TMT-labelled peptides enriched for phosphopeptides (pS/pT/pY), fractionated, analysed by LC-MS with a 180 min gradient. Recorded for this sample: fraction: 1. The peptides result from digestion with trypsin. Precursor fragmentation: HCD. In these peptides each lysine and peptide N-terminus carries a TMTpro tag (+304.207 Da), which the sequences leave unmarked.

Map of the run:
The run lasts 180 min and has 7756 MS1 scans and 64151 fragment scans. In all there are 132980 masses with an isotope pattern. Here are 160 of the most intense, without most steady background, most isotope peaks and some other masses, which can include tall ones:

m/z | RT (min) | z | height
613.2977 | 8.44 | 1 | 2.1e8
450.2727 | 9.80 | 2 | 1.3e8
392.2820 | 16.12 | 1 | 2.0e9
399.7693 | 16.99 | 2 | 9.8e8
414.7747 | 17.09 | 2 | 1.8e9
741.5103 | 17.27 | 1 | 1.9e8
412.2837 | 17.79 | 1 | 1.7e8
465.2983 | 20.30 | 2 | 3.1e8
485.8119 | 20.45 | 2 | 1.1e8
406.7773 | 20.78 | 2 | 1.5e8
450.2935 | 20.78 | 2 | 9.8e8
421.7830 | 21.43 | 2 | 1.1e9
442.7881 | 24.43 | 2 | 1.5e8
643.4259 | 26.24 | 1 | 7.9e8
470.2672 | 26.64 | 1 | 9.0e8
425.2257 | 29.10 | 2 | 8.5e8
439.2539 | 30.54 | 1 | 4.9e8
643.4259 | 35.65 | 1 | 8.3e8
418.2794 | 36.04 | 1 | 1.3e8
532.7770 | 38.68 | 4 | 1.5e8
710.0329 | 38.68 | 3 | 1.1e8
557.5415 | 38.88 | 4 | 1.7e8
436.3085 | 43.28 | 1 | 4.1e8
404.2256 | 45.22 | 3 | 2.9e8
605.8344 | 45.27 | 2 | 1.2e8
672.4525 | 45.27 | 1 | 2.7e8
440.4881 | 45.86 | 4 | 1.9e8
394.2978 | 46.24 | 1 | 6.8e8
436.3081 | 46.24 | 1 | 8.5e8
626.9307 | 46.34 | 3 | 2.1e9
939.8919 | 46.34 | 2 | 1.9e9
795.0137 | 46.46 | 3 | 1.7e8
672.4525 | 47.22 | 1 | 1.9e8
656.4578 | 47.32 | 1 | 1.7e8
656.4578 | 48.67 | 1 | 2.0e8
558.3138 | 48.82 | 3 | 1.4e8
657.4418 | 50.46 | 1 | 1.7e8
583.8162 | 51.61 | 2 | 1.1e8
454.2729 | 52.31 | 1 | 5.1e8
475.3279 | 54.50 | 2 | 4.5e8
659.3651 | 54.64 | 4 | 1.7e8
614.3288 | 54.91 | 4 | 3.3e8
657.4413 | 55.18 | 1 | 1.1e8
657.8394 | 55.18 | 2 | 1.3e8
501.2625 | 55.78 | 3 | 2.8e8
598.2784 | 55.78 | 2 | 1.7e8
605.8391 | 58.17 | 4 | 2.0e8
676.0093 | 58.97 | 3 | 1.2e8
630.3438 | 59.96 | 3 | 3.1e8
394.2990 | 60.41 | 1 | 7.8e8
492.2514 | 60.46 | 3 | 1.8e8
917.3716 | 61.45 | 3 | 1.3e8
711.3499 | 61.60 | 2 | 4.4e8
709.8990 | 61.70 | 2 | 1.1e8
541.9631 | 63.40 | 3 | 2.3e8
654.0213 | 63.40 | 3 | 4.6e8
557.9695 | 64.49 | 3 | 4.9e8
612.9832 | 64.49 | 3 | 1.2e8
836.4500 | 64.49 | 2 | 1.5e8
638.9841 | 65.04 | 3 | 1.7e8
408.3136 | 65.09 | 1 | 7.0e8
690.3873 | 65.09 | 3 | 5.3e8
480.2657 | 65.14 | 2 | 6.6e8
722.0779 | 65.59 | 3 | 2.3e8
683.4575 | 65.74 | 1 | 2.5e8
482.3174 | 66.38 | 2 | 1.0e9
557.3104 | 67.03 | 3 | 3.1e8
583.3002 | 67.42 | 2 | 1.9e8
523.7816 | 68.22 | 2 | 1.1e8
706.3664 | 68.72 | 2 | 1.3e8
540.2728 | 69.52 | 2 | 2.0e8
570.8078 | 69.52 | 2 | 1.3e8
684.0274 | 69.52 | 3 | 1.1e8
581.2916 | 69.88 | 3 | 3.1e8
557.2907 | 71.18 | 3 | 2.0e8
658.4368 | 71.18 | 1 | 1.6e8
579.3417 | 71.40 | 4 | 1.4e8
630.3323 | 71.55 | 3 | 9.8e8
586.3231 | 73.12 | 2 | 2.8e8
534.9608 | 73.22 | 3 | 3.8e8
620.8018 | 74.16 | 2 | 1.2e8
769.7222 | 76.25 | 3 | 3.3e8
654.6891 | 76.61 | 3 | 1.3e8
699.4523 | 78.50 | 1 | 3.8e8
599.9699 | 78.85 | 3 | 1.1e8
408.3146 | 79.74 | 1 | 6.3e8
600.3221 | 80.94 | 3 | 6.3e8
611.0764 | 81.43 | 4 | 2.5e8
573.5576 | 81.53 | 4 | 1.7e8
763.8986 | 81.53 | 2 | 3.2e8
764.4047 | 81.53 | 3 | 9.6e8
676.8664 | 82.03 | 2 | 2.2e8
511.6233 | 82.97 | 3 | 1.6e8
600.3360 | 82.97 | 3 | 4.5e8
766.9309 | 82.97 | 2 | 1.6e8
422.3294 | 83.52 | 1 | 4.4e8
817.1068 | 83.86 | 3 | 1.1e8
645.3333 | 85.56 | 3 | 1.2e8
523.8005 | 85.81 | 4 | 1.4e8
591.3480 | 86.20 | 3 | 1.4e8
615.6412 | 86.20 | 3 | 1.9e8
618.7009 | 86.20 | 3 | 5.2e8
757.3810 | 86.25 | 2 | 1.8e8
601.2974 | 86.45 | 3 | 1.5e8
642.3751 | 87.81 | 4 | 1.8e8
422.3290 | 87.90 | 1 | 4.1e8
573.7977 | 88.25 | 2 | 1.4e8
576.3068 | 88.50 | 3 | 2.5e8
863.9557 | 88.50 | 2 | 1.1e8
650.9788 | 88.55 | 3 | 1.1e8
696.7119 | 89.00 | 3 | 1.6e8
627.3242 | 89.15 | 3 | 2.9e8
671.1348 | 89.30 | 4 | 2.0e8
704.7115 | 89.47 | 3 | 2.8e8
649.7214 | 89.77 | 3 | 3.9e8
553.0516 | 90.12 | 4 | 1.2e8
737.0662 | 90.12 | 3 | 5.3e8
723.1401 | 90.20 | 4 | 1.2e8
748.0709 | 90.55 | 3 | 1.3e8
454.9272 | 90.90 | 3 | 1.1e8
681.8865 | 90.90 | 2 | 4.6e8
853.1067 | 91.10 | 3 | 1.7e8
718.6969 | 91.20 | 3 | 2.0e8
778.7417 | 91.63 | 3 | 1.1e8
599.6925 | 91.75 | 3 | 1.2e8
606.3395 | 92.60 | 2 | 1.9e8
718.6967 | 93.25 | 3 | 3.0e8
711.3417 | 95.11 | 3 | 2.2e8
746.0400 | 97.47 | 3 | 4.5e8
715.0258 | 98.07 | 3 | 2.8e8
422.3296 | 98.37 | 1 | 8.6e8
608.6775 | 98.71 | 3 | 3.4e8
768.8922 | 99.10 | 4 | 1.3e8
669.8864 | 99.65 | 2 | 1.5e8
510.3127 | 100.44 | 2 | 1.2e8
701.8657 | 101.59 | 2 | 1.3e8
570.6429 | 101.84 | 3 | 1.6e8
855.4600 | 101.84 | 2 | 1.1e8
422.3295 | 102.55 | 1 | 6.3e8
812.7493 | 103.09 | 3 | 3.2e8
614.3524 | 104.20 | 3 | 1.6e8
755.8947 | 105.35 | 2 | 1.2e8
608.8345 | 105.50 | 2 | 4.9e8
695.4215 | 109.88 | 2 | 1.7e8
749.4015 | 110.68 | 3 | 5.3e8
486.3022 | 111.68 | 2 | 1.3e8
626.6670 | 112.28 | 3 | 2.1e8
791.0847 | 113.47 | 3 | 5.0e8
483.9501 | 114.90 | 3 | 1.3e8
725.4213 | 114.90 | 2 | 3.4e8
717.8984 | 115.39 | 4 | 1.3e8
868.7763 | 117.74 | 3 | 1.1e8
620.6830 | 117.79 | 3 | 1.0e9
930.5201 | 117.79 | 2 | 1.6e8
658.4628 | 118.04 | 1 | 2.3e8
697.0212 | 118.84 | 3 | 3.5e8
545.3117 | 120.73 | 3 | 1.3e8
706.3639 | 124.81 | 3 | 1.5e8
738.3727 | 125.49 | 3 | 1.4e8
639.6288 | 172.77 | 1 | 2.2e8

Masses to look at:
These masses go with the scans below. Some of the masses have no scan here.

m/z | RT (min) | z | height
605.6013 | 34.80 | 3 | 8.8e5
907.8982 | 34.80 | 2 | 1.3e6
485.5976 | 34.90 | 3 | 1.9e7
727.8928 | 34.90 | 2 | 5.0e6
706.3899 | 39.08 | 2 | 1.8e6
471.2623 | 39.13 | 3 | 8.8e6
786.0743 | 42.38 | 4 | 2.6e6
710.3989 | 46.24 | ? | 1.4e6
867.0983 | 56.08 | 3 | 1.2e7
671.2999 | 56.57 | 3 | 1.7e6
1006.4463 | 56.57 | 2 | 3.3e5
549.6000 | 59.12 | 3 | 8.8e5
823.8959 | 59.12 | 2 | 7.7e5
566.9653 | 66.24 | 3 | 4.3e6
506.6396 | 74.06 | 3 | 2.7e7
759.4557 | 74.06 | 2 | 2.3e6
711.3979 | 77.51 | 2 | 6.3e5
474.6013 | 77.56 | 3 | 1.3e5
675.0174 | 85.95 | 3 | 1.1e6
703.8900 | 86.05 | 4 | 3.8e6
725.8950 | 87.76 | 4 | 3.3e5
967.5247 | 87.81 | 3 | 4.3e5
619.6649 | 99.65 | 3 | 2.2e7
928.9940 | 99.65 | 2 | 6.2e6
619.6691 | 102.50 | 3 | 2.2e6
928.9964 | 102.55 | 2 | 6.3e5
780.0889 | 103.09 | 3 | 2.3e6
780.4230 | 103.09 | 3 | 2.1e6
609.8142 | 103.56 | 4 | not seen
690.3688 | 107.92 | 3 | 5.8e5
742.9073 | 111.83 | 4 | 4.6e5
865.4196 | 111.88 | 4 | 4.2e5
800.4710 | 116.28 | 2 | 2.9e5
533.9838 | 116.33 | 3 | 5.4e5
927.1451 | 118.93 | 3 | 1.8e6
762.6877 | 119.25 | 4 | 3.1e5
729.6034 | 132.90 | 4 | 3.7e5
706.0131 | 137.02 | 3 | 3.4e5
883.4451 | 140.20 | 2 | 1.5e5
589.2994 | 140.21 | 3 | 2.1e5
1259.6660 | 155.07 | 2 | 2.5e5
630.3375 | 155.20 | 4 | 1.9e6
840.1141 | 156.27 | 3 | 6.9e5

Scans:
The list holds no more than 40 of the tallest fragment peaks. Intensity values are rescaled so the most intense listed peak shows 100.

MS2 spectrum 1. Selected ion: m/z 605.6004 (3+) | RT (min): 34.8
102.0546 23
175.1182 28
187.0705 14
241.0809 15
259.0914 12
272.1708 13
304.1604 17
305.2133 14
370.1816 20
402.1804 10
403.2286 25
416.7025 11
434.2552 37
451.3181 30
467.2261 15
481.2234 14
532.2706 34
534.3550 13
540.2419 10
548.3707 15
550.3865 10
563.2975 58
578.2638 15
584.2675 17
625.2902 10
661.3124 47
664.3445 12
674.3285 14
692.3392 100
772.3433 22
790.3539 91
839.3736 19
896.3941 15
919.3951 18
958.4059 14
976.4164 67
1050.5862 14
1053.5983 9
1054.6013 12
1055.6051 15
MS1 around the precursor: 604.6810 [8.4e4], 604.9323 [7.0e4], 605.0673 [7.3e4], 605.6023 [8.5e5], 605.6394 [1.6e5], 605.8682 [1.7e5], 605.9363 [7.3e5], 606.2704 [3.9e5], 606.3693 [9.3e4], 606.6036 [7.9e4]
Likeliest peptide: EEEM(+15.99)GEEEEVER [99%]
Identified fragments: 175.1182 y1 | 304.1604 y2 | 403.2286 y3 | 532.2706 y4 | 661.3124 y5 | 790.3539 y6 | 919.3951 y7 | 976.4164 y8 | 434.2552 b1 | 563.2975 b2 | 692.3392 b3 | 839.3736 b4 | 896.3941 b5 | 772.3433 y6-H2O | 958.4059 y8-H2O | 674.3285 b3-H2O | 664.3445 a3 | 584.2675 prec-CH4SO+++ | 187.0705 internal-GE | 241.0809 internal-EE-H2O | 259.0914 internal-EE | 102.0546 imm. E | 305.2133 tag ion

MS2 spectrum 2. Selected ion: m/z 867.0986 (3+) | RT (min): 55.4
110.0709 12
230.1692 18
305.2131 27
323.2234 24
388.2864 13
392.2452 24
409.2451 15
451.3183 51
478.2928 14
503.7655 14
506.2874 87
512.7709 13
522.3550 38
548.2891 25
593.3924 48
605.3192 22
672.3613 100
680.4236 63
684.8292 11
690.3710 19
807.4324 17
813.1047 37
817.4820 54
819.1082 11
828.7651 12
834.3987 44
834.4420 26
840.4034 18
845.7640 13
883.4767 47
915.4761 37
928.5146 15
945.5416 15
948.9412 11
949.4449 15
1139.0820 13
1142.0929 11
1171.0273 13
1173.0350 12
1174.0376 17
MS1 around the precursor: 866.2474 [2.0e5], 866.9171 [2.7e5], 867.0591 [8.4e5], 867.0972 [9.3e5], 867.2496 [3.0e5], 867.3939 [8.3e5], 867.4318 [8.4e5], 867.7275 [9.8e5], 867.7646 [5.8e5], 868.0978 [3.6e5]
Likeliest peptide: SNPS(+79.97)PPSAAM(+15.99)GSAVQHSAAK [60%]; SNPSPPS(+79.97)AAM(+15.99)GSAVQHSAAK [25%]; none of these [15%]
Identified fragments, assuming the first: 451.3183 y1 | 522.3550 y2 | 593.3924 y3 | 680.4236 y4 | 817.4820 y5 | 409.2451 y5++ | 945.5416 y6 | 915.4761 y16++ | 392.2452 b1 | 506.2874 b2 | 928.5146 y6-NH3 | 883.4767 y16-CH4SO++ | 672.3613 b4-H3PO4 | 478.2928 a2 | 834.4420 prec-H3PO4+++ | 845.7640 prec-CH4SO+++ | 110.0709 imm. H | 305.2131 tag ion

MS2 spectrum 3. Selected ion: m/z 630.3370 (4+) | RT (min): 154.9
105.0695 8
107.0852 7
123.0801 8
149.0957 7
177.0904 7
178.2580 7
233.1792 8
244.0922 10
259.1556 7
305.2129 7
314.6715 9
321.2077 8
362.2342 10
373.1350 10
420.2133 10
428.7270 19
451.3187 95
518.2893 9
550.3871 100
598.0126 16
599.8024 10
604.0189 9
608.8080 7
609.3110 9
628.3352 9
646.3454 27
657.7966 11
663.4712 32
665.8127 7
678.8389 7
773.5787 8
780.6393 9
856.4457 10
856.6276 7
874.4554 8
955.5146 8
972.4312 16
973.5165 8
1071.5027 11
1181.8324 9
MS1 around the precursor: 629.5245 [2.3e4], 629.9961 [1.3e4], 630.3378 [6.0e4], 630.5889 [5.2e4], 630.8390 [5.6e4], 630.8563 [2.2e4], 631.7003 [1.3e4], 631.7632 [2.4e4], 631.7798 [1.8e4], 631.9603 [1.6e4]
Likeliest peptide: GSS(+79.97)QLDVNEEVEALIVK [60%]; GS(+79.97)SQLDVNEEVEALIVK [40%]
Identified fragments, assuming the first: 451.3187 y1 | 550.3871 y2 | 663.4712 y3 | 362.2342 b1 | 972.4312 b6 | 1071.5027 b7 | 518.2893 b3-H3PO4 | 646.3454 b4-H3PO4 | 874.4554 b6-H3PO4 | 973.5165 b7-H3PO4 | 244.0922 internal-NE | 373.1350 internal-NEE | 305.2129 tag ion

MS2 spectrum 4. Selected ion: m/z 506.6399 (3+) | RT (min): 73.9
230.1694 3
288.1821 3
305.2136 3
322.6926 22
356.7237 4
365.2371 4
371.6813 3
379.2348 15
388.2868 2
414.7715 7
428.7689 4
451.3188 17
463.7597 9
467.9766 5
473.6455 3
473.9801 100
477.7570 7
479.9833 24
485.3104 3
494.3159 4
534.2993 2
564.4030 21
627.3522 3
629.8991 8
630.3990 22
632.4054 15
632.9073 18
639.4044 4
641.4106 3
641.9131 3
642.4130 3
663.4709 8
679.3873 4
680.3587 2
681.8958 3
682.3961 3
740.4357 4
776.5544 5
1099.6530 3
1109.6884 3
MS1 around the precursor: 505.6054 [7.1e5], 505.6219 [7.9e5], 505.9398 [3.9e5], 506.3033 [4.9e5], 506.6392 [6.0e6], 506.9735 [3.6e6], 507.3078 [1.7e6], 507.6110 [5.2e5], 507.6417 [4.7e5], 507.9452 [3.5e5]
Likeliest peptide: RNS(+79.97)LVLK [99%]
Identified fragments: 451.3188 y1 | 564.4030 y2 | 663.4709 y3 | 776.5544 y4 | 288.1821 b2++ | 371.6813 b3++ | 477.7570 b5++ | 534.2993 b6++ | 322.6926 b3-H3PO4++ | 379.2348 b4-H3PO4++ | 428.7689 b5-H3PO4++ | 485.3104 b6-H3PO4++ | 473.9801 prec-H3PO4+++ | 305.2136 tag ion

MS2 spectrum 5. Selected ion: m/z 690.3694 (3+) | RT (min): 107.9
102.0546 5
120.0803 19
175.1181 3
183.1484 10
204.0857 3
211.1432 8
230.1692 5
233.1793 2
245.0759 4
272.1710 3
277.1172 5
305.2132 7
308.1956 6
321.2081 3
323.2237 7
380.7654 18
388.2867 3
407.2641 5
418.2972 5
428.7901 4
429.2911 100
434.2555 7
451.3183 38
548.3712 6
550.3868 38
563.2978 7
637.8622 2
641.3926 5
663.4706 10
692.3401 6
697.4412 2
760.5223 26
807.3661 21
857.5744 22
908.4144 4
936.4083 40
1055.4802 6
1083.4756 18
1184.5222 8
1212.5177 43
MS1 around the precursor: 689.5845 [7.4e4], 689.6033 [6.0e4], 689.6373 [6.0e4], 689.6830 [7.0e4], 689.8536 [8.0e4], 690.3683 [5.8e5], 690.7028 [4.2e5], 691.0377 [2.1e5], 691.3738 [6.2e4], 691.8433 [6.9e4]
Likeliest peptide: EEEDEFEPPIVK [99%]
Identified fragments: 451.3183 y1 | 550.3868 y2 | 663.4706 y3 | 760.5223 y4 | 380.7654 y4++ | 857.5744 y5 | 429.2911 y5++ | 434.2555 b1 | 563.2978 b2 | 692.3401 b3 | 807.3661 b4 | 936.4083 b5 | 1083.4756 b6 | 1212.5177 b7 | 908.4144 a5 | 1055.4802 a6 | 1184.5222 a7 | 183.1484 internal-PI-CO | 211.1432 internal-PI | 245.0759 internal-ED | 277.1172 internal-EF | 308.1956 internal-PPI | 407.2641 internal-PPIV | 102.0546 imm. E | 120.0803 imm. F | 305.2132 tag ion

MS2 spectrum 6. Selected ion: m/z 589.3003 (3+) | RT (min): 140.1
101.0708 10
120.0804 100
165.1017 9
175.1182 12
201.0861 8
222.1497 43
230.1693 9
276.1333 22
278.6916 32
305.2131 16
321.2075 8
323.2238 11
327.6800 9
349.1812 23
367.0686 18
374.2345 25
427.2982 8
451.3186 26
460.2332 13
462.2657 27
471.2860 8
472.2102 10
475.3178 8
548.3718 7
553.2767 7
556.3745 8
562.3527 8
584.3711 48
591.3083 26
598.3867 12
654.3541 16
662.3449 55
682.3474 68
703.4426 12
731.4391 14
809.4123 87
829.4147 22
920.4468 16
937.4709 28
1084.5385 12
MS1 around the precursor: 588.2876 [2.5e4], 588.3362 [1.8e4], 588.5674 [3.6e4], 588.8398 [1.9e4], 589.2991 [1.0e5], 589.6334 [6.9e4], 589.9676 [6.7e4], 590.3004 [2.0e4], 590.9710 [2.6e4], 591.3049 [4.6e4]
Likeliest peptide: S(+79.97)PLFQFAEISSR [99%]
Identified fragments: 175.1182 y1 | 349.1812 y3 | 462.2657 y4 | 591.3083 y5 | 662.3449 y6 | 809.4123 y7 | 937.4709 y8 | 1084.5385 y9 | 472.2102 b1 | 682.3474 b3 | 829.4147 b4 | 920.4468 y8-NH3 | 460.2332 y8-H2O++ | 471.2860 b2-H3PO4 | 584.3711 b3-H3PO4 | 731.4391 b4-H3PO4 | 654.3541 a3 | 201.0861 internal-AE | 276.1333 internal-FQ | 101.0708 imm. Q | 120.0804 imm. F | 305.2131 tag ion

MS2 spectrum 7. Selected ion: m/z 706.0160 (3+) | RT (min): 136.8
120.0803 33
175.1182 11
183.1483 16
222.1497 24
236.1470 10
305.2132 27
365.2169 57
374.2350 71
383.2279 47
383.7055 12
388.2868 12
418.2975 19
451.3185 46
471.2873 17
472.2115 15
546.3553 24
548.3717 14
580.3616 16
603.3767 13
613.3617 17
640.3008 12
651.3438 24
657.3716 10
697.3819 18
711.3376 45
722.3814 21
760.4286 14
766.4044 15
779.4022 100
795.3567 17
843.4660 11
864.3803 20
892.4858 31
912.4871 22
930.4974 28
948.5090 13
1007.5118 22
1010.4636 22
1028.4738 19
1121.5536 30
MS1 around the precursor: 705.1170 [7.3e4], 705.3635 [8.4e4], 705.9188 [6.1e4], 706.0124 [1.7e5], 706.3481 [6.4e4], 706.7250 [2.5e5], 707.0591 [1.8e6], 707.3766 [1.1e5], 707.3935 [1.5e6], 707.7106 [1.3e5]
Likeliest peptide: S(+79.97)PPESLNDLGAFESLR [99%]
Identified fragments: 175.1182 y1 | 651.3438 y5 | 722.3814 y6 | 779.4022 y7 | 892.4858 y8 | 1007.5118 y9 | 1121.5536 y10 | 472.2115 b1 | 795.3567 b4 | 471.2873 b2-H3PO4 | 697.3819 b4-H3PO4 | 864.3803 b5-H2O | 120.0803 imm. F | 305.2132 tag ion

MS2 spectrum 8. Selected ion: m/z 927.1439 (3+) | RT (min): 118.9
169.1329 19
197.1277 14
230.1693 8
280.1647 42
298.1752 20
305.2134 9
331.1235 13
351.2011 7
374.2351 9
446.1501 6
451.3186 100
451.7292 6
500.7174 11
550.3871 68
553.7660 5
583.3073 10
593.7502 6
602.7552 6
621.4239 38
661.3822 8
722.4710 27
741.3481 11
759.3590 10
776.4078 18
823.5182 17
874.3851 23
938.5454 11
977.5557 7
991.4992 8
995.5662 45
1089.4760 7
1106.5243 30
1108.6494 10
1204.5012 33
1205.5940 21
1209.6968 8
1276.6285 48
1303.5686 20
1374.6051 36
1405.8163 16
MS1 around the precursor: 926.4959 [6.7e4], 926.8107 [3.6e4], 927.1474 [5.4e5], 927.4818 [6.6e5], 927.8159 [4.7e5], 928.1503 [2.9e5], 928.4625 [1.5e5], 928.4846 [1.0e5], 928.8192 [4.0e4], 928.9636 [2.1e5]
Likeliest peptide: S(+79.97)SSLDSGADVAPVTLGDTTAVK [70%]; SS(+79.97)SLDSGADVAPVTLGDTTAVK [25%]; SSS(+79.97)LDSGADVAPVTLGDTTAVK [5%]
Identified fragments, assuming the first: 451.3186 y1 | 550.3871 y2 | 621.4239 y3 | 722.4710 y4 | 823.5182 y5 | 938.5454 y6 | 995.5662 y7 | 1108.6494 y8 | 1209.6968 y9 | 1405.8163 y11 | 759.3590 b4 | 874.3851 b5 | 1089.4760 b8 | 1204.5012 b9 | 1303.5686 b10 | 1374.6051 b11 | 977.5557 y7-H2O | 661.3822 b4-H3PO4 | 741.3481 b4-H2O | 776.4078 b5-H3PO4 | 991.4992 b8-H3PO4 | 1106.5243 b9-H3PO4 | 1205.5940 b10-H3PO4 | 1276.6285 b11-H3PO4 | 169.1329 internal-PV-CO | 197.1277 internal-PV | 280.1647 internal-PVT-H2O | 298.1752 internal-PVT | 331.1235 internal-DSGA | 583.3073 internal-PVTLGD | 305.2134 tag ion

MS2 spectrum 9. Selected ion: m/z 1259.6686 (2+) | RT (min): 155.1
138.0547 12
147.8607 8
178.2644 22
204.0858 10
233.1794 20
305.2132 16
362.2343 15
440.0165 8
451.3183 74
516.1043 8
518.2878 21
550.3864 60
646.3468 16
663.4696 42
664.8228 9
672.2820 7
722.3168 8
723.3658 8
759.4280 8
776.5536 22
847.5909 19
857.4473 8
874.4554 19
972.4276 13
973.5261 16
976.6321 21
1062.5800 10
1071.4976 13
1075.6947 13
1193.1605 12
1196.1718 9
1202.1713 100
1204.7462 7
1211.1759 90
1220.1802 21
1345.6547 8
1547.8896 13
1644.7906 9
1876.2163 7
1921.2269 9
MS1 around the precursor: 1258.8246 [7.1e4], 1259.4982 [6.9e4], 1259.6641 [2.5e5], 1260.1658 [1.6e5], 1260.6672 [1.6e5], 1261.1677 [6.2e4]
Likeliest peptide: GSS(+79.97)QLDVNEEVEALIVK [80%]; GS(+79.97)SQLDVNEEVEALIVK [20%]
Identified fragments, assuming the first: 451.3183 y1 | 550.3864 y2 | 663.4696 y3 | 776.5536 y4 | 847.5909 y5 | 976.6321 y6 | 1075.6947 y7 | 1204.7462 y8 | 362.2343 b1 | 972.4276 b6 | 1071.4976 b7 | 518.2878 b3-H3PO4 | 646.3468 b4-H3PO4 | 759.4280 b5-H3PO4 | 874.4554 b6-H3PO4 | 973.5261 b7-H3PO4 | 1345.6547 b10-H3PO4 | 1644.7906 b13-H3PO4 | 305.2132 tag ion

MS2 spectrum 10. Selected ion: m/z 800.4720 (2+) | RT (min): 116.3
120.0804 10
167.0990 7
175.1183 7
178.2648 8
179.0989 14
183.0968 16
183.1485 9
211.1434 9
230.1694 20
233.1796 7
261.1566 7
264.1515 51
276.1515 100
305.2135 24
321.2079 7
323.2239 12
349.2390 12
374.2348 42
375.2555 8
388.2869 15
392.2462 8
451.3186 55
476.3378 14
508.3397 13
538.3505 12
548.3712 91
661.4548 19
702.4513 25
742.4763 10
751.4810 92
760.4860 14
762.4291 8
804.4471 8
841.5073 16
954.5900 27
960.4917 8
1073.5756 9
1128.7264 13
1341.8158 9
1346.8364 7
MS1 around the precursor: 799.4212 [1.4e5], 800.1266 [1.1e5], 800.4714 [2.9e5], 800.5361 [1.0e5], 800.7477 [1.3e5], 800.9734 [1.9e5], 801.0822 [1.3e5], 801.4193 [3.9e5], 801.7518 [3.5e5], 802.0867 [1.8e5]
Likeliest peptide: S(+79.97)PASLVLPK [95%]
Identified fragments: 451.3186 y1 | 548.3712 y2 | 661.4548 y3 | 1128.7264 y8 | 841.5073 b6-H3PO4 | 954.5900 b7-H3PO4 | 751.4810 prec-H3PO4++ | 305.2135 tag ion

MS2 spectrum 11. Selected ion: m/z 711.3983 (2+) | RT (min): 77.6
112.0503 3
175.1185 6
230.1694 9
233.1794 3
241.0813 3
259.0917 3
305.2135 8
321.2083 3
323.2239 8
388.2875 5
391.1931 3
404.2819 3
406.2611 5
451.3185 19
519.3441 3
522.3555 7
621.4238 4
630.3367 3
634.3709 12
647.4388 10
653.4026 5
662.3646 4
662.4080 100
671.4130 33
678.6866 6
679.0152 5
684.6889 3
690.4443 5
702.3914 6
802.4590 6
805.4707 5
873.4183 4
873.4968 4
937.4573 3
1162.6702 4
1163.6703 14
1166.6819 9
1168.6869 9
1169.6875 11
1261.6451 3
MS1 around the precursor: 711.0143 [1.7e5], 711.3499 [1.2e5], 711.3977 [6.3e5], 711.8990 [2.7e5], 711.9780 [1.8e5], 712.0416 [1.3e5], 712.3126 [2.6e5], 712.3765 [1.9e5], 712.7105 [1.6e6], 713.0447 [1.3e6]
Likeliest peptide: TLDS(+79.97)VAK [99%]
Identified fragments: 451.3185 y1 | 522.3555 y2 | 621.4238 y3 | 406.2611 b1 | 519.3441 b2 | 634.3709 b3 | 690.4443 y4-H3PO4 | 805.4707 y5-H3PO4 | 802.4590 b5-H3PO4 | 873.4968 b6-H3PO4 | 662.4080 prec-H3PO4++ | 702.3914 prec-H2O++ | 305.2135 tag ion

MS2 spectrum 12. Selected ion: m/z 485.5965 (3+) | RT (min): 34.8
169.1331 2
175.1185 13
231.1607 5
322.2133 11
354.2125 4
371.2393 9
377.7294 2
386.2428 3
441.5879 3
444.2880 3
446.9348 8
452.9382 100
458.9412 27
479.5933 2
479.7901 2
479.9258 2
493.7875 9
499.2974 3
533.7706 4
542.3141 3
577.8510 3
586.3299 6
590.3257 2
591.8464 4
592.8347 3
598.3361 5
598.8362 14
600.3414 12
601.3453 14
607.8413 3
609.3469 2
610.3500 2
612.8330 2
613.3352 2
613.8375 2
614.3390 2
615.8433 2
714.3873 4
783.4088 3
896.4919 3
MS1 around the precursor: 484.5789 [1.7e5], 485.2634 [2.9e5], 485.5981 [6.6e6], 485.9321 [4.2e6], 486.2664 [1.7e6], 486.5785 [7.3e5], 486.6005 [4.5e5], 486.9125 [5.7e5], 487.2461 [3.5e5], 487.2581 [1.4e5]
Likeliest peptide: RIS(+79.97)QSQPVR [99%]
Identified fragments: 175.1185 y1 | 371.2393 y3 | 499.2974 y4 | 586.3299 y5 | 714.3873 y6 | 231.1607 b1++ | 354.2125 y3-NH3 | 783.4088 y7-H3PO4 | 896.4919 y8-H3PO4 | 322.2133 b3-H3PO4++ | 386.2428 b4-H3PO4++ | 493.7875 b6-H3PO4++ | 533.7706 b6-H2O++ | 542.3141 b7-H3PO4++ | 591.8464 b8-H3PO4++ | 452.9382 prec-H3PO4+++ | 479.5933 prec-H2O+++ | 479.9258 prec-NH3+++

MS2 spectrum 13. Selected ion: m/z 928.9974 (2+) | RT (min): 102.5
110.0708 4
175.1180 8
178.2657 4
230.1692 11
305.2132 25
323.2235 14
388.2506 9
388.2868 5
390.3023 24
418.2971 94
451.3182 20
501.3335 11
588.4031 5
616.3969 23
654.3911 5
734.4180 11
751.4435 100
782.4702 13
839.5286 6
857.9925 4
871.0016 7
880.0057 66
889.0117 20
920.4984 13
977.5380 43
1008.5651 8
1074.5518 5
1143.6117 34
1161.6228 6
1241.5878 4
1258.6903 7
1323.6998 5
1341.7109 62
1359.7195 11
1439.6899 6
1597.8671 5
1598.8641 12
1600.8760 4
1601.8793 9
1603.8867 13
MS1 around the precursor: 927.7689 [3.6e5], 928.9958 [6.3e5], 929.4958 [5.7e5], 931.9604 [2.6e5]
Likeliest peptide: LPTPS(+79.97)PEPPPSVVR [90%]
Identified fragments: 175.1180 y1 | 654.3911 y6 | 751.4435 y7 | 977.5380 y9 | 1241.5878 y11 | 1439.6899 y13 | 418.2971 b1 | 616.3969 b3 | 734.4180 y7-NH3 | 1143.6117 y11-H3PO4 | 1341.7109 y13-H3PO4 | 782.4702 b5-H3PO4 | 1008.5651 b7-H3PO4 | 390.3023 a1 | 588.4031 a3 | 880.0057 prec-H3PO4++ | 305.2132 tag ion

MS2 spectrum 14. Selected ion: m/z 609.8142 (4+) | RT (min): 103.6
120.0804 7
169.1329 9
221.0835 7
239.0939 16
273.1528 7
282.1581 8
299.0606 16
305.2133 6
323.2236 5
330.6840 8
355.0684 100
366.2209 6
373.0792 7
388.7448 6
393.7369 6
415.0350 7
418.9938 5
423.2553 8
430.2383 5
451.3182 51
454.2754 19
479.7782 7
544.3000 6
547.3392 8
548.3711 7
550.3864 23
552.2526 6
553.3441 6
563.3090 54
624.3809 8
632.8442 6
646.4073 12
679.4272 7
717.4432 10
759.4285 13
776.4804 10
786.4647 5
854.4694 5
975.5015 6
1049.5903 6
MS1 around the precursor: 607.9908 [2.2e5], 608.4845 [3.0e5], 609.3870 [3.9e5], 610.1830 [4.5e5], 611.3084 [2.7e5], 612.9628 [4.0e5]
Likeliest peptide: NSGPVSEVNTGFS(+79.97)PEVK [98%]
Identified fragments: 451.3182 y1 | 550.3864 y2 | 679.4272 y3 | 776.4804 y4 | 388.7448 y4++ | 563.3090 b3 | 759.4285 b5 | 975.5015 b7 | 423.2553 y5-H3PO4++ | 1049.5903 y7-H3PO4 | 632.8442 y9-H3PO4++ | 120.0804 imm. F | 305.2133 tag ion

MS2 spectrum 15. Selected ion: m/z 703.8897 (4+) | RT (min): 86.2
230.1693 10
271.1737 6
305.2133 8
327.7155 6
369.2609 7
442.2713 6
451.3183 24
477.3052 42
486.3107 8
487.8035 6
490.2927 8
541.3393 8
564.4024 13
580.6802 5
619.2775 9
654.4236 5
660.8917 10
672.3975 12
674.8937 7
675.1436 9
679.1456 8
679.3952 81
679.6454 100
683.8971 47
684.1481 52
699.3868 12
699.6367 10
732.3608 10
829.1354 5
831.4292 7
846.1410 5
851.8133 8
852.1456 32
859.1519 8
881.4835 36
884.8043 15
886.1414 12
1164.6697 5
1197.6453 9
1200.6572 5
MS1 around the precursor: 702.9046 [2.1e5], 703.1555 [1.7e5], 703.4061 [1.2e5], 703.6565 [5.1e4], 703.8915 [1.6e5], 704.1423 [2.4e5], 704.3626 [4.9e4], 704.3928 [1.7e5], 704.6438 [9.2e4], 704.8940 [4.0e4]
Likeliest peptide: KFS(+79.97)PTQDRPESSTVLK [80%]; none of these [20%]
Identified fragments: 451.3183 y1 | 564.4024 y2 | 1164.6697 y8 | 660.8917 y9++ | 881.4835 y13++ | 369.2609 b1++ | 477.3052 b3-H3PO4++ | 679.3952 prec-H3PO4++++ | 699.3868 prec-H2O++++ | 699.6367 prec-NH3++++ | 305.2133 tag ion | 679.6454 prec-H3PO4++++ isotope

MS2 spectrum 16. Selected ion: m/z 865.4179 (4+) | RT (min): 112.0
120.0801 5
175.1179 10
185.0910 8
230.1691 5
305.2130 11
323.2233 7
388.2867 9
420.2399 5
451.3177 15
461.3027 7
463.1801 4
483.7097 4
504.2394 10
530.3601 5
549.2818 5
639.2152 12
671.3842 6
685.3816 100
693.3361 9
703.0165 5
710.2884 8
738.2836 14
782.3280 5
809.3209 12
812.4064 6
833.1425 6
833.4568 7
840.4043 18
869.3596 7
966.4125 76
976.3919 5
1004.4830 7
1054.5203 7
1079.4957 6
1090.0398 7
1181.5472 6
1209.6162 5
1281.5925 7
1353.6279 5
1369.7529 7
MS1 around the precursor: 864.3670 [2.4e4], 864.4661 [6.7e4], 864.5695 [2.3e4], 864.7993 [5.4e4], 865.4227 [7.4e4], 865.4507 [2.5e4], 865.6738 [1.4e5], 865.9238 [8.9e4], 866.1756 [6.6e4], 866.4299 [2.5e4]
Likeliest peptide: DESGFPKPPSY(+79.97)NVATTLPSYDEAER [55%]; DESGFPKPPS(+79.97)YNVATTLPSYDEAER [40%]
Identified fragments, assuming the first: 175.1179 y1 | 504.2394 y4 | 782.3280 y6 | 869.3596 y7 | 966.4125 y8 | 483.7097 y8++ | 1079.4957 y9 | 1281.5925 y11 | 420.2399 b1 | 549.2818 b2 | 693.3361 b4 | 840.4043 b5 | 1369.7529 b7 | 685.3816 b7++ | 1004.4830 b12++ | 812.4064 a5 | 185.0910 internal-PS | 463.1801 internal-PSYD | 530.3601 internal-PK | 639.2152 internal-PPSY(+79.97)N | 738.2836 internal-PPSY(+79.97)NV | 1054.5203 internal-PKPPSY(+79.97) | 120.0801 imm. F | 305.2130 tag ion

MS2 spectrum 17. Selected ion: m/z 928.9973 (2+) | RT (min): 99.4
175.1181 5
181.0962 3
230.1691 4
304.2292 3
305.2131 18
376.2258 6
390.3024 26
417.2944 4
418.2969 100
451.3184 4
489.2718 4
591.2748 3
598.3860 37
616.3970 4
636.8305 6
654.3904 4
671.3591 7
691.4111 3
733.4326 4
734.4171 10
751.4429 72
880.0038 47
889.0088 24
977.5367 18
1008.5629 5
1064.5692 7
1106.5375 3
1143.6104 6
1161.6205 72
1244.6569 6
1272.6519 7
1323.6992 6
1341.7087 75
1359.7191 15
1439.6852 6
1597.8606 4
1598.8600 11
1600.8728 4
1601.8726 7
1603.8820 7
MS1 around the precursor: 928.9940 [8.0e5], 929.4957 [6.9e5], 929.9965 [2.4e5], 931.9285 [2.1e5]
Same precursor as scan 13, but 3 min earlier. A modification may sit on another residue here, which would move the fragments between the two sites. The peaks in common include scan 13's b1, y1, y6, y7, y9 and y13.
Likeliest peptide: LPT(+79.97)PSPEPPPSVVR [98%]
Identified fragments: 175.1181 y1 | 654.3904 y6 | 751.4429 y7 | 376.2258 y7++ | 977.5367 y9 | 489.2718 y9++ | 1064.5692 y10 | 1161.6205 y11 | 1439.6852 y13 | 418.2969 b1 | 1106.5375 b7 | 733.4326 y7-H2O | 734.4171 y7-NH3 | 1143.6104 y11-H2O | 1244.6569 y12-H3PO4 | 1341.7087 y13-H3PO4 | 671.3591 y13-H3PO4++ | 598.3860 b3-H3PO4 | 1008.5629 b7-H3PO4 | 390.3024 a1 | 880.0038 prec-H3PO4++ | 305.2131 tag ion

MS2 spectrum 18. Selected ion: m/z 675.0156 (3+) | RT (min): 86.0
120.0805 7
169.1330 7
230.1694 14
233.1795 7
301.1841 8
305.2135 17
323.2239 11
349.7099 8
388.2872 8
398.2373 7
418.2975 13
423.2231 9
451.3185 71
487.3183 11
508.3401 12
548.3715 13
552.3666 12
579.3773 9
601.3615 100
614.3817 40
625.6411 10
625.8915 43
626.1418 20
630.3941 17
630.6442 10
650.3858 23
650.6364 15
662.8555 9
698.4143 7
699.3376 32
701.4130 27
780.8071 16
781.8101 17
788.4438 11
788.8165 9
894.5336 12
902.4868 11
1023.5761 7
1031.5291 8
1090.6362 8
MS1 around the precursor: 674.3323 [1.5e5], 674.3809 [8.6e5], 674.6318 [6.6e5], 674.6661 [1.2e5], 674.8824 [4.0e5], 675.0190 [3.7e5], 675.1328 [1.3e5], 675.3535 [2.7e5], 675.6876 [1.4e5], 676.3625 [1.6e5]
Likeliest peptide: LS(+79.97)NPPVENSSYK [99%]
Identified fragments: 451.3185 y1 | 614.3817 y2 | 701.4130 y3 | 788.4438 y4 | 902.4868 y5 | 1031.5291 y6 | 662.8555 y9++ | 418.2975 b1 | 699.3376 b3 | 487.3183 b2-H3PO4 | 601.3615 b3-H3PO4 | 698.4143 b4-H3PO4 | 894.5336 b6-H3PO4 | 1023.5761 b7-H3PO4 | 423.2231 internal-PPVE | 305.2135 tag ion

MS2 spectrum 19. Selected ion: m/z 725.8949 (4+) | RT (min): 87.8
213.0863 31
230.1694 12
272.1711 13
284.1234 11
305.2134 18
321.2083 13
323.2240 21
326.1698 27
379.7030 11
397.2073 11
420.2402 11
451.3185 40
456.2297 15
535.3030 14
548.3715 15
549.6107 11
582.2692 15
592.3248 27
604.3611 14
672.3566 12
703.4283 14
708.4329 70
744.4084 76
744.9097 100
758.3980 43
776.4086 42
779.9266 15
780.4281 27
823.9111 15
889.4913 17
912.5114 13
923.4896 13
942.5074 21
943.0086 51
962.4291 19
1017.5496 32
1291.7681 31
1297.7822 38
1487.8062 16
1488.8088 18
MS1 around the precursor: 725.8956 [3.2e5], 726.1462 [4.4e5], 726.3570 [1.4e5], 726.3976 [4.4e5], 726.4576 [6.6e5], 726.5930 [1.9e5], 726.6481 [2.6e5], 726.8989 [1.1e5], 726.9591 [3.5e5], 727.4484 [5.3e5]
Likeliest peptide: TEGPSLQPDLAPEEAAGTQRPK [90%]
Identified fragments: 451.3185 y1 | 548.3715 y2 | 1487.8062 y11 | 744.4084 y11++ | 779.9266 y12++ | 942.5074 y15++ | 535.3030 b2 | 592.3248 b3 | 776.4086 b5 | 889.4913 b6 | 1017.5496 b7 | 758.3980 b5-H2O | 284.1234 internal-EGP | 326.1698 internal-PDL | 397.2073 internal-PDLA | 305.2134 tag ion | 744.9097 y11++ isotope | 780.4281 y12++ isotope | 1488.8088 y11 isotope

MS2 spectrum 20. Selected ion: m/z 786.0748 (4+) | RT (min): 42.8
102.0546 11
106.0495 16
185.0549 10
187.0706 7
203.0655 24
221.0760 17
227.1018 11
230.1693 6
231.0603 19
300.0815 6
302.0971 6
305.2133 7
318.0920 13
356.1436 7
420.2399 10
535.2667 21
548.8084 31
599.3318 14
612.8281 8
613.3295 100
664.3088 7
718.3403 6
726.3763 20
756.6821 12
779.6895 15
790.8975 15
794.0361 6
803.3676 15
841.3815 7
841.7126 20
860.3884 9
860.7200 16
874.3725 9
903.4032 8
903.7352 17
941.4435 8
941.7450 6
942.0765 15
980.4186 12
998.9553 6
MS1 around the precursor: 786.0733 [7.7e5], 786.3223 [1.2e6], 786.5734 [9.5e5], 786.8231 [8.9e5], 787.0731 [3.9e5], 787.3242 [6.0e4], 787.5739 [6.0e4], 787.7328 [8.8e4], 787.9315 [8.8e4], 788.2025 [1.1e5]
Likeliest peptide: DDEKEPEEGEDDRDS(+79.97)ANGEDDS [80%]; DDEKEPEEGEDDRDSANGEDDS(+79.97) [5%]
Identified fragments, assuming the first: 106.0495 y1 | 221.0760 y2 | 420.2399 b1 | 535.2667 b2 | 664.3088 b3 | 548.8084 b4++ | 613.3295 b5++ | 726.3763 b7++ | 790.8975 b8++ | 941.4435 b11++ | 998.9553 b12++ | 718.3403 b13+++ | 756.6821 b14+++ | 203.0655 y2-H2O | 318.0920 y3-H2O | 187.0706 internal-EG | 227.1018 internal-EP | 231.0603 internal-DD | 302.0971 internal-GED | 356.1436 internal-EPE | 102.0546 imm. E | 305.2133 tag ion

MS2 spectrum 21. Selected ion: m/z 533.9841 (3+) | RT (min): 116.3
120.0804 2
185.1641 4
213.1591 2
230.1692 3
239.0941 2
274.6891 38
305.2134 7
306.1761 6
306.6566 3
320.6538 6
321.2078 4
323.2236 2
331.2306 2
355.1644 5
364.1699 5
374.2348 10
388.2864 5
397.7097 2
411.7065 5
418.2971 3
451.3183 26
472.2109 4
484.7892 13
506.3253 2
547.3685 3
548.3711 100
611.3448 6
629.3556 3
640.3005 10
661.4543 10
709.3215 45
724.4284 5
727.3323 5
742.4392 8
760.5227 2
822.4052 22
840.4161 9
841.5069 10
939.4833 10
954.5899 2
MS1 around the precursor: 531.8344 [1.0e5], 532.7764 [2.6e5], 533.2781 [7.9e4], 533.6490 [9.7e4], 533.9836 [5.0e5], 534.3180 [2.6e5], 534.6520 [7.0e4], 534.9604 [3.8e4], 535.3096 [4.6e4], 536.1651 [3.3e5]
Same neutral mass as scan 10, in a different charge state and at about the same time. Recurring here: that scan's y1, y2 and y3.
Likeliest peptide: S(+79.97)PASLVLPK [99%]
Identified fragments: 451.3183 y1 | 548.3711 y2 | 274.6891 y2++ | 661.4543 y3 | 331.2306 y3++ | 760.5227 y4 | 472.2109 b1 | 640.3005 b3 | 727.3323 b4 | 840.4161 b5 | 939.4833 b6 | 629.3556 b4-H3PO4 | 709.3215 b4-H2O | 742.4392 b5-H3PO4 | 822.4052 b5-H2O | 841.5069 b6-H3PO4 | 954.5899 b7-H3PO4 | 185.1641 internal-LV-CO | 213.1591 internal-LV | 305.2134 tag ion

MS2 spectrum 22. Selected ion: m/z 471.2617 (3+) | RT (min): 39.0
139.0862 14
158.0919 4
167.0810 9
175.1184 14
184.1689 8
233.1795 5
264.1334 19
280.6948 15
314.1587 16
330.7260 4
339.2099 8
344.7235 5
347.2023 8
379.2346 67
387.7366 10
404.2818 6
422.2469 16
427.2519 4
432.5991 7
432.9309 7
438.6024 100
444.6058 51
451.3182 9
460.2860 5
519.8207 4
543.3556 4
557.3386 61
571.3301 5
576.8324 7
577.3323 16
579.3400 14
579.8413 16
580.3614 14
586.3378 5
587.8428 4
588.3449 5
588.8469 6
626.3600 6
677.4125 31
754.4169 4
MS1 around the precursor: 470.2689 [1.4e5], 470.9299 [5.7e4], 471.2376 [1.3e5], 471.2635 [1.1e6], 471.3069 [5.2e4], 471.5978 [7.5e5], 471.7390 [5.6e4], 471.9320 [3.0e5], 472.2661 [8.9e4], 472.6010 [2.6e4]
Likeliest peptide: VRQS(+79.97)PLATR [99%]
Identified fragments: 175.1184 y1 | 347.2023 y3 | 460.2860 y4 | 557.3386 y5 | 404.2818 b1 | 280.6948 b2++ | 344.7235 b3++ | 158.0919 y1-NH3 | 626.3600 y6-H3PO4 | 754.4169 y7-H3PO4 | 543.3556 b2-NH3 | 379.2346 b4-H3PO4++ | 519.8207 b7-H3PO4++ | 438.6024 prec-H3PO4+++

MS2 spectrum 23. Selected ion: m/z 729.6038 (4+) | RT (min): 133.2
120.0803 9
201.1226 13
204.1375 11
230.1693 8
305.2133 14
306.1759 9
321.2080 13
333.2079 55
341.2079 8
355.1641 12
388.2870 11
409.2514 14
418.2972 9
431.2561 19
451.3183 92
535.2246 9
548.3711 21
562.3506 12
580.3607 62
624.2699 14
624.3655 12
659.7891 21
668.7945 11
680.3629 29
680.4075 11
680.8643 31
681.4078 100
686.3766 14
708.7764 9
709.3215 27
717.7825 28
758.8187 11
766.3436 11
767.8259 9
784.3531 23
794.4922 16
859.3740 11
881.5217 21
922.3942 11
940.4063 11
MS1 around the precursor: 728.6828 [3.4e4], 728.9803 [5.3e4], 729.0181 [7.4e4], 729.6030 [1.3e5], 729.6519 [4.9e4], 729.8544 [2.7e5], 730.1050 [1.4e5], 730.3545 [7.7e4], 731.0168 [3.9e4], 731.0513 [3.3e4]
Likeliest peptide: GS(+79.97)PTGSS(+79.97)PNNASELSLASLTEK [70%]; GS(+79.97)PTGS(+79.97)SPNNASELSLASLTEK [15%]
Identified fragments, assuming the first: 451.3183 y1 | 580.3607 y2 | 681.4078 y3 | 341.2079 y3++ | 794.4922 y4 | 881.5217 y5 | 784.3531 b5 | 562.3506 y2-H2O | 431.2561 b2-H3PO4 | 709.3215 b4-H2O | 686.3766 b5-H3PO4 | 766.3436 b5-H2O | 940.4063 b7-H3PO4 | 201.1226 internal-LS | 305.2133 tag ion

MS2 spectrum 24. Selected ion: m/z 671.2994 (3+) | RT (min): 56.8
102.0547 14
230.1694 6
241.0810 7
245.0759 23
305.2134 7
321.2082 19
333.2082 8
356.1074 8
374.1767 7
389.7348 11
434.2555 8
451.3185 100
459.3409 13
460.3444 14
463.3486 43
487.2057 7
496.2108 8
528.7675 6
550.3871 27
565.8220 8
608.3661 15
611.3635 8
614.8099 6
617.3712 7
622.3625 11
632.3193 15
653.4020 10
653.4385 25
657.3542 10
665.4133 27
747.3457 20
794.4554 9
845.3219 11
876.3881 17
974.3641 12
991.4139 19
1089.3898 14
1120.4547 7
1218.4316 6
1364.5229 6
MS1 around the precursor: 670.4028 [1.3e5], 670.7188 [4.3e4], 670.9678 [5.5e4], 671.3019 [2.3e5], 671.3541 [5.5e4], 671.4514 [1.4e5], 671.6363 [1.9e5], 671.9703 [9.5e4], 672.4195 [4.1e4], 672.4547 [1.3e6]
Likeliest peptide: ES(+79.97)EDEDEEDVK [99%]
Identified fragments: 451.3185 y1 | 550.3871 y2 | 665.4133 y3 | 333.2082 y3++ | 794.4554 y4 | 434.2555 b1 | 845.3219 b4 | 974.3641 b5 | 1089.3898 b6 | 1218.4316 b7 | 632.3193 b3-H3PO4 | 747.3457 b4-H3PO4 | 876.3881 b5-H3PO4 | 991.4139 b6-H3PO4 | 1120.4547 b7-H3PO4 | 1364.5229 b9-H3PO4 | 245.0759 internal-ED | 102.0547 imm. E | 305.2134 tag ion

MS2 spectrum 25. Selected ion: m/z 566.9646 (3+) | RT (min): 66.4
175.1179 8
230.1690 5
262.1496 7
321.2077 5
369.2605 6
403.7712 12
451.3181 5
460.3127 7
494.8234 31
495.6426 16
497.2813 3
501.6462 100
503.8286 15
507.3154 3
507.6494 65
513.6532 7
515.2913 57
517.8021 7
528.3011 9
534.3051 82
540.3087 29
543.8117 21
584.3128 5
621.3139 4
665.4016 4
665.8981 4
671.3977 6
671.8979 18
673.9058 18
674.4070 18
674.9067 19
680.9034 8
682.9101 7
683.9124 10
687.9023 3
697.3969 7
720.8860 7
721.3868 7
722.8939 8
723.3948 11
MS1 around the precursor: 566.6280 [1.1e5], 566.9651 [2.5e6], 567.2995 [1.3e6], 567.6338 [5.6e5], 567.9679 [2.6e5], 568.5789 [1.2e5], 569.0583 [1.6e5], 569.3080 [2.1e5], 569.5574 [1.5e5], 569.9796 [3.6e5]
Likeliest peptide: KS(+79.97)LS(+79.97)PGVSR [99%]
Identified fragments: 175.1179 y1 | 262.1496 y2 | 515.2913 y5 | 369.2605 b1++ | 497.2813 y5-H2O | 584.3128 y6-H3PO4 | 697.3969 y7-H3PO4 | 403.7712 b2-H3PO4++ | 460.3127 b3-H3PO4++ | 543.8117 b4-H3PO4++ | 534.3051 prec-H3PO4+++

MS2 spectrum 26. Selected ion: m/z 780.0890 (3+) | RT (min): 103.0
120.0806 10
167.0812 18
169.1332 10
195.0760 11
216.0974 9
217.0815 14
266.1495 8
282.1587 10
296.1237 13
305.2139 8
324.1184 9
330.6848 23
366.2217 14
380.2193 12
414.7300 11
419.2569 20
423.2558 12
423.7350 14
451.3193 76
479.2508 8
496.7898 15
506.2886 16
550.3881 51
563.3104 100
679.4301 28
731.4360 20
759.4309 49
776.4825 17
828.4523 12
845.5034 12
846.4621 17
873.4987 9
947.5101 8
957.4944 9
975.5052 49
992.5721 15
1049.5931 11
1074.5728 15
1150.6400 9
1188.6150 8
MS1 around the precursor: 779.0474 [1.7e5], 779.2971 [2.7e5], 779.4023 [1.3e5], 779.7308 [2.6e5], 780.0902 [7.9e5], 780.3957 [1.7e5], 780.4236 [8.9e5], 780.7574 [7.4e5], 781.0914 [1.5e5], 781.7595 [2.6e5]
Compared with scan 14, the neutral mass is about 97.98 Da lighter. The peaks in common include that scan's b3, b5, b7, y1, y2, y3 and y4.
Likeliest peptide: NSGPVSEVNTGFS(-18.01)PEVK [90%]
Identified fragments: 451.3193 y1 | 550.3881 y2 | 679.4301 y3 | 776.4825 y4 | 845.5034 y5 | 423.2558 y5++ | 992.5721 y6 | 496.7898 y6++ | 1049.5931 y7 | 1150.6400 y8 | 419.2569 b1 | 506.2886 b2 | 563.3104 b3 | 759.4309 b5 | 846.4621 b6 | 975.5052 b7 | 1074.5728 b8 | 1188.6150 b9 | 828.4523 b6-H2O | 957.4944 b7-H2O | 731.4360 a5 | 947.5101 a7 | 167.0812 internal-S(-18.01)P | 216.0974 internal-NT | 217.0815 internal-SE | 296.1237 internal-S(-18.01)PE | 120.0806 imm. F | 305.2139 tag ion

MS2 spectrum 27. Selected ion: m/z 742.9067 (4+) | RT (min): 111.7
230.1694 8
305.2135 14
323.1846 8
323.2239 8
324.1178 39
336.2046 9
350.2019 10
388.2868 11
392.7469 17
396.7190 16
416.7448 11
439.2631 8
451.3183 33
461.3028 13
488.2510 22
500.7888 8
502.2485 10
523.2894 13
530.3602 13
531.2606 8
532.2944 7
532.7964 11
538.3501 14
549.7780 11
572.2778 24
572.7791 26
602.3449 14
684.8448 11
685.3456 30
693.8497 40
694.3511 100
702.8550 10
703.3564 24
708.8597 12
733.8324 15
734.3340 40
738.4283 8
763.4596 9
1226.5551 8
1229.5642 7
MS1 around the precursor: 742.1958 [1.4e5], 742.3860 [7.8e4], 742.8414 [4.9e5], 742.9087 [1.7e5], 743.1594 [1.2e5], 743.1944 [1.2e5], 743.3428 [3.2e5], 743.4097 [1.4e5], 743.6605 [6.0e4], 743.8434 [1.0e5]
Likeliest peptide: EVS(+79.97)PLLPKPPEEPEAESK [80%]; none of these [20%]
Identified fragments: 451.3183 y1 | 538.3501 y2 | 738.4283 y4 | 708.8597 y10++ | 602.3449 b3-H3PO4 | 305.2135 tag ion

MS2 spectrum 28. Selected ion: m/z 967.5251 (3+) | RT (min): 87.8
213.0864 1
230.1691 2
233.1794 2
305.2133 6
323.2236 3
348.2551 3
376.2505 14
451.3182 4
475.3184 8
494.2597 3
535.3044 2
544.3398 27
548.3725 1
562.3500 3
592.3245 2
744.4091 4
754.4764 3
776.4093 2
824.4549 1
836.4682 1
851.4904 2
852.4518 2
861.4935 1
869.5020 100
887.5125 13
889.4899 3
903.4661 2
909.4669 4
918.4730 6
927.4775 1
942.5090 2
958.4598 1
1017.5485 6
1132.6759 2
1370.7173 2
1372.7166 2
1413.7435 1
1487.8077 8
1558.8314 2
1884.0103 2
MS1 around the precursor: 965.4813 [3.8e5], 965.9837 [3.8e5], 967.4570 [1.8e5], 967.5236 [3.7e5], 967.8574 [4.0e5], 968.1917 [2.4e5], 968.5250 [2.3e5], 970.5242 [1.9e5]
Same neutral mass as scan 19, in a different charge state and at about the same time. Shared peaks include that scan's b5, b6, b7, y1, y2, y11, y11++ and y15++.
Likeliest peptide: TEGPSLQPDLAPEEAAGTQRPK [99%]
Identified fragments: 451.3182 y1 | 548.3725 y2 | 1132.6759 y8 | 1487.8077 y11 | 744.4091 y11++ | 836.4682 y13++ | 1884.0103 y15 | 942.5090 y15++ | 535.3044 b2 | 592.3245 b3 | 776.4093 b5 | 889.4899 b6 | 1017.5485 b7 | 1413.7435 b11 | 861.4935 a6 | 305.2133 tag ion

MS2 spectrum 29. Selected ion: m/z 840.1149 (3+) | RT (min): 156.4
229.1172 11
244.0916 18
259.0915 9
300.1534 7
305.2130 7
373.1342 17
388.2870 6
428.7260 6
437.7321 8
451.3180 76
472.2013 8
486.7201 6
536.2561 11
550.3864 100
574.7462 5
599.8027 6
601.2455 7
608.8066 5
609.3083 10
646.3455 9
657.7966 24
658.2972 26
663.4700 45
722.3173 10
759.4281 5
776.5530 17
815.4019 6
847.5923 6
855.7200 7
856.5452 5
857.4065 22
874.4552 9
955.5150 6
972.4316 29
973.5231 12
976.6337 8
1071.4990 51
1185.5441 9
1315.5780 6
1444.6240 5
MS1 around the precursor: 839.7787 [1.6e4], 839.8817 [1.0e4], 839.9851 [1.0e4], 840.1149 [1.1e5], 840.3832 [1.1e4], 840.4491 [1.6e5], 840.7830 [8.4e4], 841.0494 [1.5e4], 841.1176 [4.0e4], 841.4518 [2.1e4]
Likeliest peptide: GSS(+79.97)QLDVNEEVEALIVK [60%]; GS(+79.97)SQLDVNEEVEALIVK [40%]
Identified fragments, assuming the first: 451.3180 y1 | 550.3864 y2 | 663.4700 y3 | 776.5530 y4 | 847.5923 y5 | 976.6337 y6 | 857.4065 b5 | 972.4316 b6 | 1071.4990 b7 | 1185.5441 b8 | 646.3455 b4-H3PO4 | 759.4281 b5-H3PO4 | 874.4552 b6-H3PO4 | 973.5231 b7-H3PO4 | 229.1172 internal-LD | 244.0916 internal-NE | 259.0915 internal-EE | 300.1534 internal-VEA | 373.1342 internal-NEE | 472.2013 internal-VNEE | 305.2130 tag ion

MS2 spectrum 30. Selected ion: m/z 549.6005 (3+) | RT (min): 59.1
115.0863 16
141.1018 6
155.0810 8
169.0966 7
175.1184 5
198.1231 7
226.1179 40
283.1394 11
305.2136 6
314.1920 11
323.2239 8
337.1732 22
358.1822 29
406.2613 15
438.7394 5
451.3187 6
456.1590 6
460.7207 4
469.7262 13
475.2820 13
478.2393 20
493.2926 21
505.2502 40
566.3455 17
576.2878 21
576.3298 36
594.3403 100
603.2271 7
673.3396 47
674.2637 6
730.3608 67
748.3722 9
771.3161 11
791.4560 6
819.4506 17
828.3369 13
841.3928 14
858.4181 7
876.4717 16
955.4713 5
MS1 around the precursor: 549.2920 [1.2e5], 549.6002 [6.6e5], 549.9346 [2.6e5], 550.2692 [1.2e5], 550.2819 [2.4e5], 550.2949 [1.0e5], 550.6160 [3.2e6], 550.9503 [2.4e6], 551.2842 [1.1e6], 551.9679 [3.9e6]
Likeliest peptide: TSTPQGPAFGGS(+79.97)R [98%]
Identified fragments: 175.1184 y1 | 456.1590 y4 | 603.2271 y5 | 674.2637 y6 | 771.3161 y7 | 828.3369 y8 | 406.2613 b1 | 493.2926 b2 | 594.3403 b3 | 819.4506 b5 | 876.4717 b6 | 358.1822 y4-H3PO4 | 505.2502 y5-H3PO4 | 576.2878 y6-H3PO4 | 673.3396 y7-H3PO4 | 337.1732 y7-H3PO4++ | 730.3608 y8-H3PO4 | 858.4181 y9-H3PO4 | 955.4713 y10-H3PO4 | 478.2393 y10-H3PO4++ | 475.2820 b2-H2O | 576.3298 b3-H2O | 566.3455 a3 | 791.4560 a5 | 141.1018 internal-PA-CO | 155.0810 internal-GP | 169.0966 internal-PA | 198.1231 internal-PQ-CO | 226.1179 internal-PQ | 283.1394 internal-PQG | 305.2136 tag ion

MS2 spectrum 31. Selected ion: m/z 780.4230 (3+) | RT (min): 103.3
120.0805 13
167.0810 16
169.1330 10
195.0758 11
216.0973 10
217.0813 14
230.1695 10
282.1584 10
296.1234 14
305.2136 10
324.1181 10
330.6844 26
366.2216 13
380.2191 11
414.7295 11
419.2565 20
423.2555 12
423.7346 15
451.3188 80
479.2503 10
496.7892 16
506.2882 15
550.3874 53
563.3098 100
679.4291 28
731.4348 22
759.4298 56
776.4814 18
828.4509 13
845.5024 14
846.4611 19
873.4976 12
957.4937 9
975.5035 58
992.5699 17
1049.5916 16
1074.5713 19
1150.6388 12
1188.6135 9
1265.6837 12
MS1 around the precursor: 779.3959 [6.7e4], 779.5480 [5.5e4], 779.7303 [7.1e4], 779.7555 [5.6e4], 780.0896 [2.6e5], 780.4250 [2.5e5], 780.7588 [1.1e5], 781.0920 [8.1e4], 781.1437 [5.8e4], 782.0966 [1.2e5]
Likeliest peptide: NSGPVSEVN(-17.03)TGFSPEVK [30%]; none of these [70%]
Identified fragments: 451.3188 y1 | 550.3874 y2 | 679.4291 y3 | 776.4814 y4 | 419.2565 b1 | 506.2882 b2 | 563.3098 b3 | 759.4298 b5 | 846.4611 b6 | 975.5035 b7 | 1074.5713 b8 | 845.5024 y5-H2O | 423.2555 y5-H2O++ | 992.5699 y6-H2O | 496.7892 y6-H2O++ | 1049.5916 y7-H2O | 1150.6388 y8-H2O | 828.4509 b6-H2O | 957.4937 b7-H2O | 731.4348 a5 | 217.0813 internal-SE | 120.0805 imm. F | 305.2136 tag ion

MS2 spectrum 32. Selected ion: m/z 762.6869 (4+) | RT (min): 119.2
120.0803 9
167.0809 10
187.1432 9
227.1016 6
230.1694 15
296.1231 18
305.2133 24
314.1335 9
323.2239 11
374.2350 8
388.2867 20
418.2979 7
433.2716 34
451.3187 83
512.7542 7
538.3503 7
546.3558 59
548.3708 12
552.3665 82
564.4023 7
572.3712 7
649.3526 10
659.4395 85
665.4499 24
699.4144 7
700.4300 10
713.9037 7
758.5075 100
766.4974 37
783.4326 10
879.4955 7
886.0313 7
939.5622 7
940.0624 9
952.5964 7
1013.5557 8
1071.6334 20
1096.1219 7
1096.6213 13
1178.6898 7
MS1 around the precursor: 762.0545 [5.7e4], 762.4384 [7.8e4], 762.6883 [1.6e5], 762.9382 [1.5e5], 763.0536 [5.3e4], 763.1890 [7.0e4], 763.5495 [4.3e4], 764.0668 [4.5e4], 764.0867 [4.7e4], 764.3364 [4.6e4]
Likeliest peptide: QLIVGVNKMDSTEPPYSQK isolated at M+1 [65%]; none of these [35%]
Identified fragments: 451.3187 y1 | 433.2716 b1 | 546.3558 b2 | 659.4395 b3 | 758.5075 b4 | 227.1016 internal-EP | 305.2133 tag ion

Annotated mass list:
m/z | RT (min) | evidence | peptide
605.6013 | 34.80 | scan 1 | EEEM(+15.99)GEEEEVER
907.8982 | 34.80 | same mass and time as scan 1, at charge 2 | EEEM(+15.99)GEEEEVER
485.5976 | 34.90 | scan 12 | RIS(+79.97)QSQPVR
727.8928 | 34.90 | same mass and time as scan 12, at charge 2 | RIS(+79.97)QSQPVR
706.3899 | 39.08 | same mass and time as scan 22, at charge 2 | VRQS(+79.97)PLATR
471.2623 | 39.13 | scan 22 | VRQS(+79.97)PLATR
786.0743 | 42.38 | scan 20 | DDEKEPEEGEDDRDS(+79.97)ANGEDDS (site uncertain)
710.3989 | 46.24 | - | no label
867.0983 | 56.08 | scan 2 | SNPS(+79.97)PPSAAM(+15.99)GSAVQHSAAK (site uncertain)
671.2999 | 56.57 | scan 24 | ES(+79.97)EDEDEEDVK
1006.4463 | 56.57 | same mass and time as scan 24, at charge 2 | ES(+79.97)EDEDEEDVK
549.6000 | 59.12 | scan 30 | TSTPQGPAFGGS(+79.97)R
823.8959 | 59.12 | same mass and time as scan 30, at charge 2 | TSTPQGPAFGGS(+79.97)R
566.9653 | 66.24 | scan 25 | KS(+79.97)LS(+79.97)PGVSR
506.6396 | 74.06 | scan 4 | RNS(+79.97)LVLK
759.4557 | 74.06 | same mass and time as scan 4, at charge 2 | RNS(+79.97)LVLK
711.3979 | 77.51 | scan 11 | TLDS(+79.97)VAK
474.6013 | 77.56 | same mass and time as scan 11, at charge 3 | TLDS(+79.97)VAK
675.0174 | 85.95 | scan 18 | LS(+79.97)NPPVENSSYK
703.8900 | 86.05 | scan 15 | KFS(+79.97)PTQDRPESSTVLK (uncertain)
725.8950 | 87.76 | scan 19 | TEGPSLQPDLAPEEAAGTQRPK
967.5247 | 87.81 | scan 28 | TEGPSLQPDLAPEEAAGTQRPK
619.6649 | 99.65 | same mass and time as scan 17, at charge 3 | LPT(+79.97)PSPEPPPSVVR
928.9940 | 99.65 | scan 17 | LPT(+79.97)PSPEPPPSVVR
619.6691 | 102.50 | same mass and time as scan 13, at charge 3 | LPTPS(+79.97)PEPPPSVVR
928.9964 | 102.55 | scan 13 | LPTPS(+79.97)PEPPPSVVR
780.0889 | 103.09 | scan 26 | NSGPVSEVNTGFS(-18.01)PEVK
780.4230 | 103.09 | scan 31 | NSGPVSEVN(-17.03)TGFSPEVK (only a guess)
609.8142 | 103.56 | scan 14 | NSGPVSEVNTGFS(+79.97)PEVK
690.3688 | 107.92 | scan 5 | EEEDEFEPPIVK
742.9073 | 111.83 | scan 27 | EVS(+79.97)PLLPKPPEEPEAESK (uncertain)
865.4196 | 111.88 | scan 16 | DESGFPKPPSY(+79.97)NVATTLPSYDEAER (site uncertain)
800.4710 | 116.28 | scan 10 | S(+79.97)PASLVLPK
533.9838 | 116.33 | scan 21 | S(+79.97)PASLVLPK
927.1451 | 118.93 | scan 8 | S(+79.97)SSLDSGADVAPVTLGDTTAVK (site uncertain)
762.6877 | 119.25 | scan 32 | QLIVGVNKMDSTEPPYSQK isolated at M+1 (uncertain)
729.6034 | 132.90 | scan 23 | GS(+79.97)PTGSS(+79.97)PNNASELSLASLTEK (site uncertain)
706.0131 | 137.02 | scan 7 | S(+79.97)PPESLNDLGAFESLR
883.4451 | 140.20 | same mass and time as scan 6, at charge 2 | S(+79.97)PLFQFAEISSR
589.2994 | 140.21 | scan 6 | S(+79.97)PLFQFAEISSR
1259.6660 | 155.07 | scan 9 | GSS(+79.97)QLDVNEEVEALIVK (site uncertain)
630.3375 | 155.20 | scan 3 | GSS(+79.97)QLDVNEEVEALIVK (site uncertain)
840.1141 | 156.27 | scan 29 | GSS(+79.97)QLDVNEEVEALIVK (site uncertain)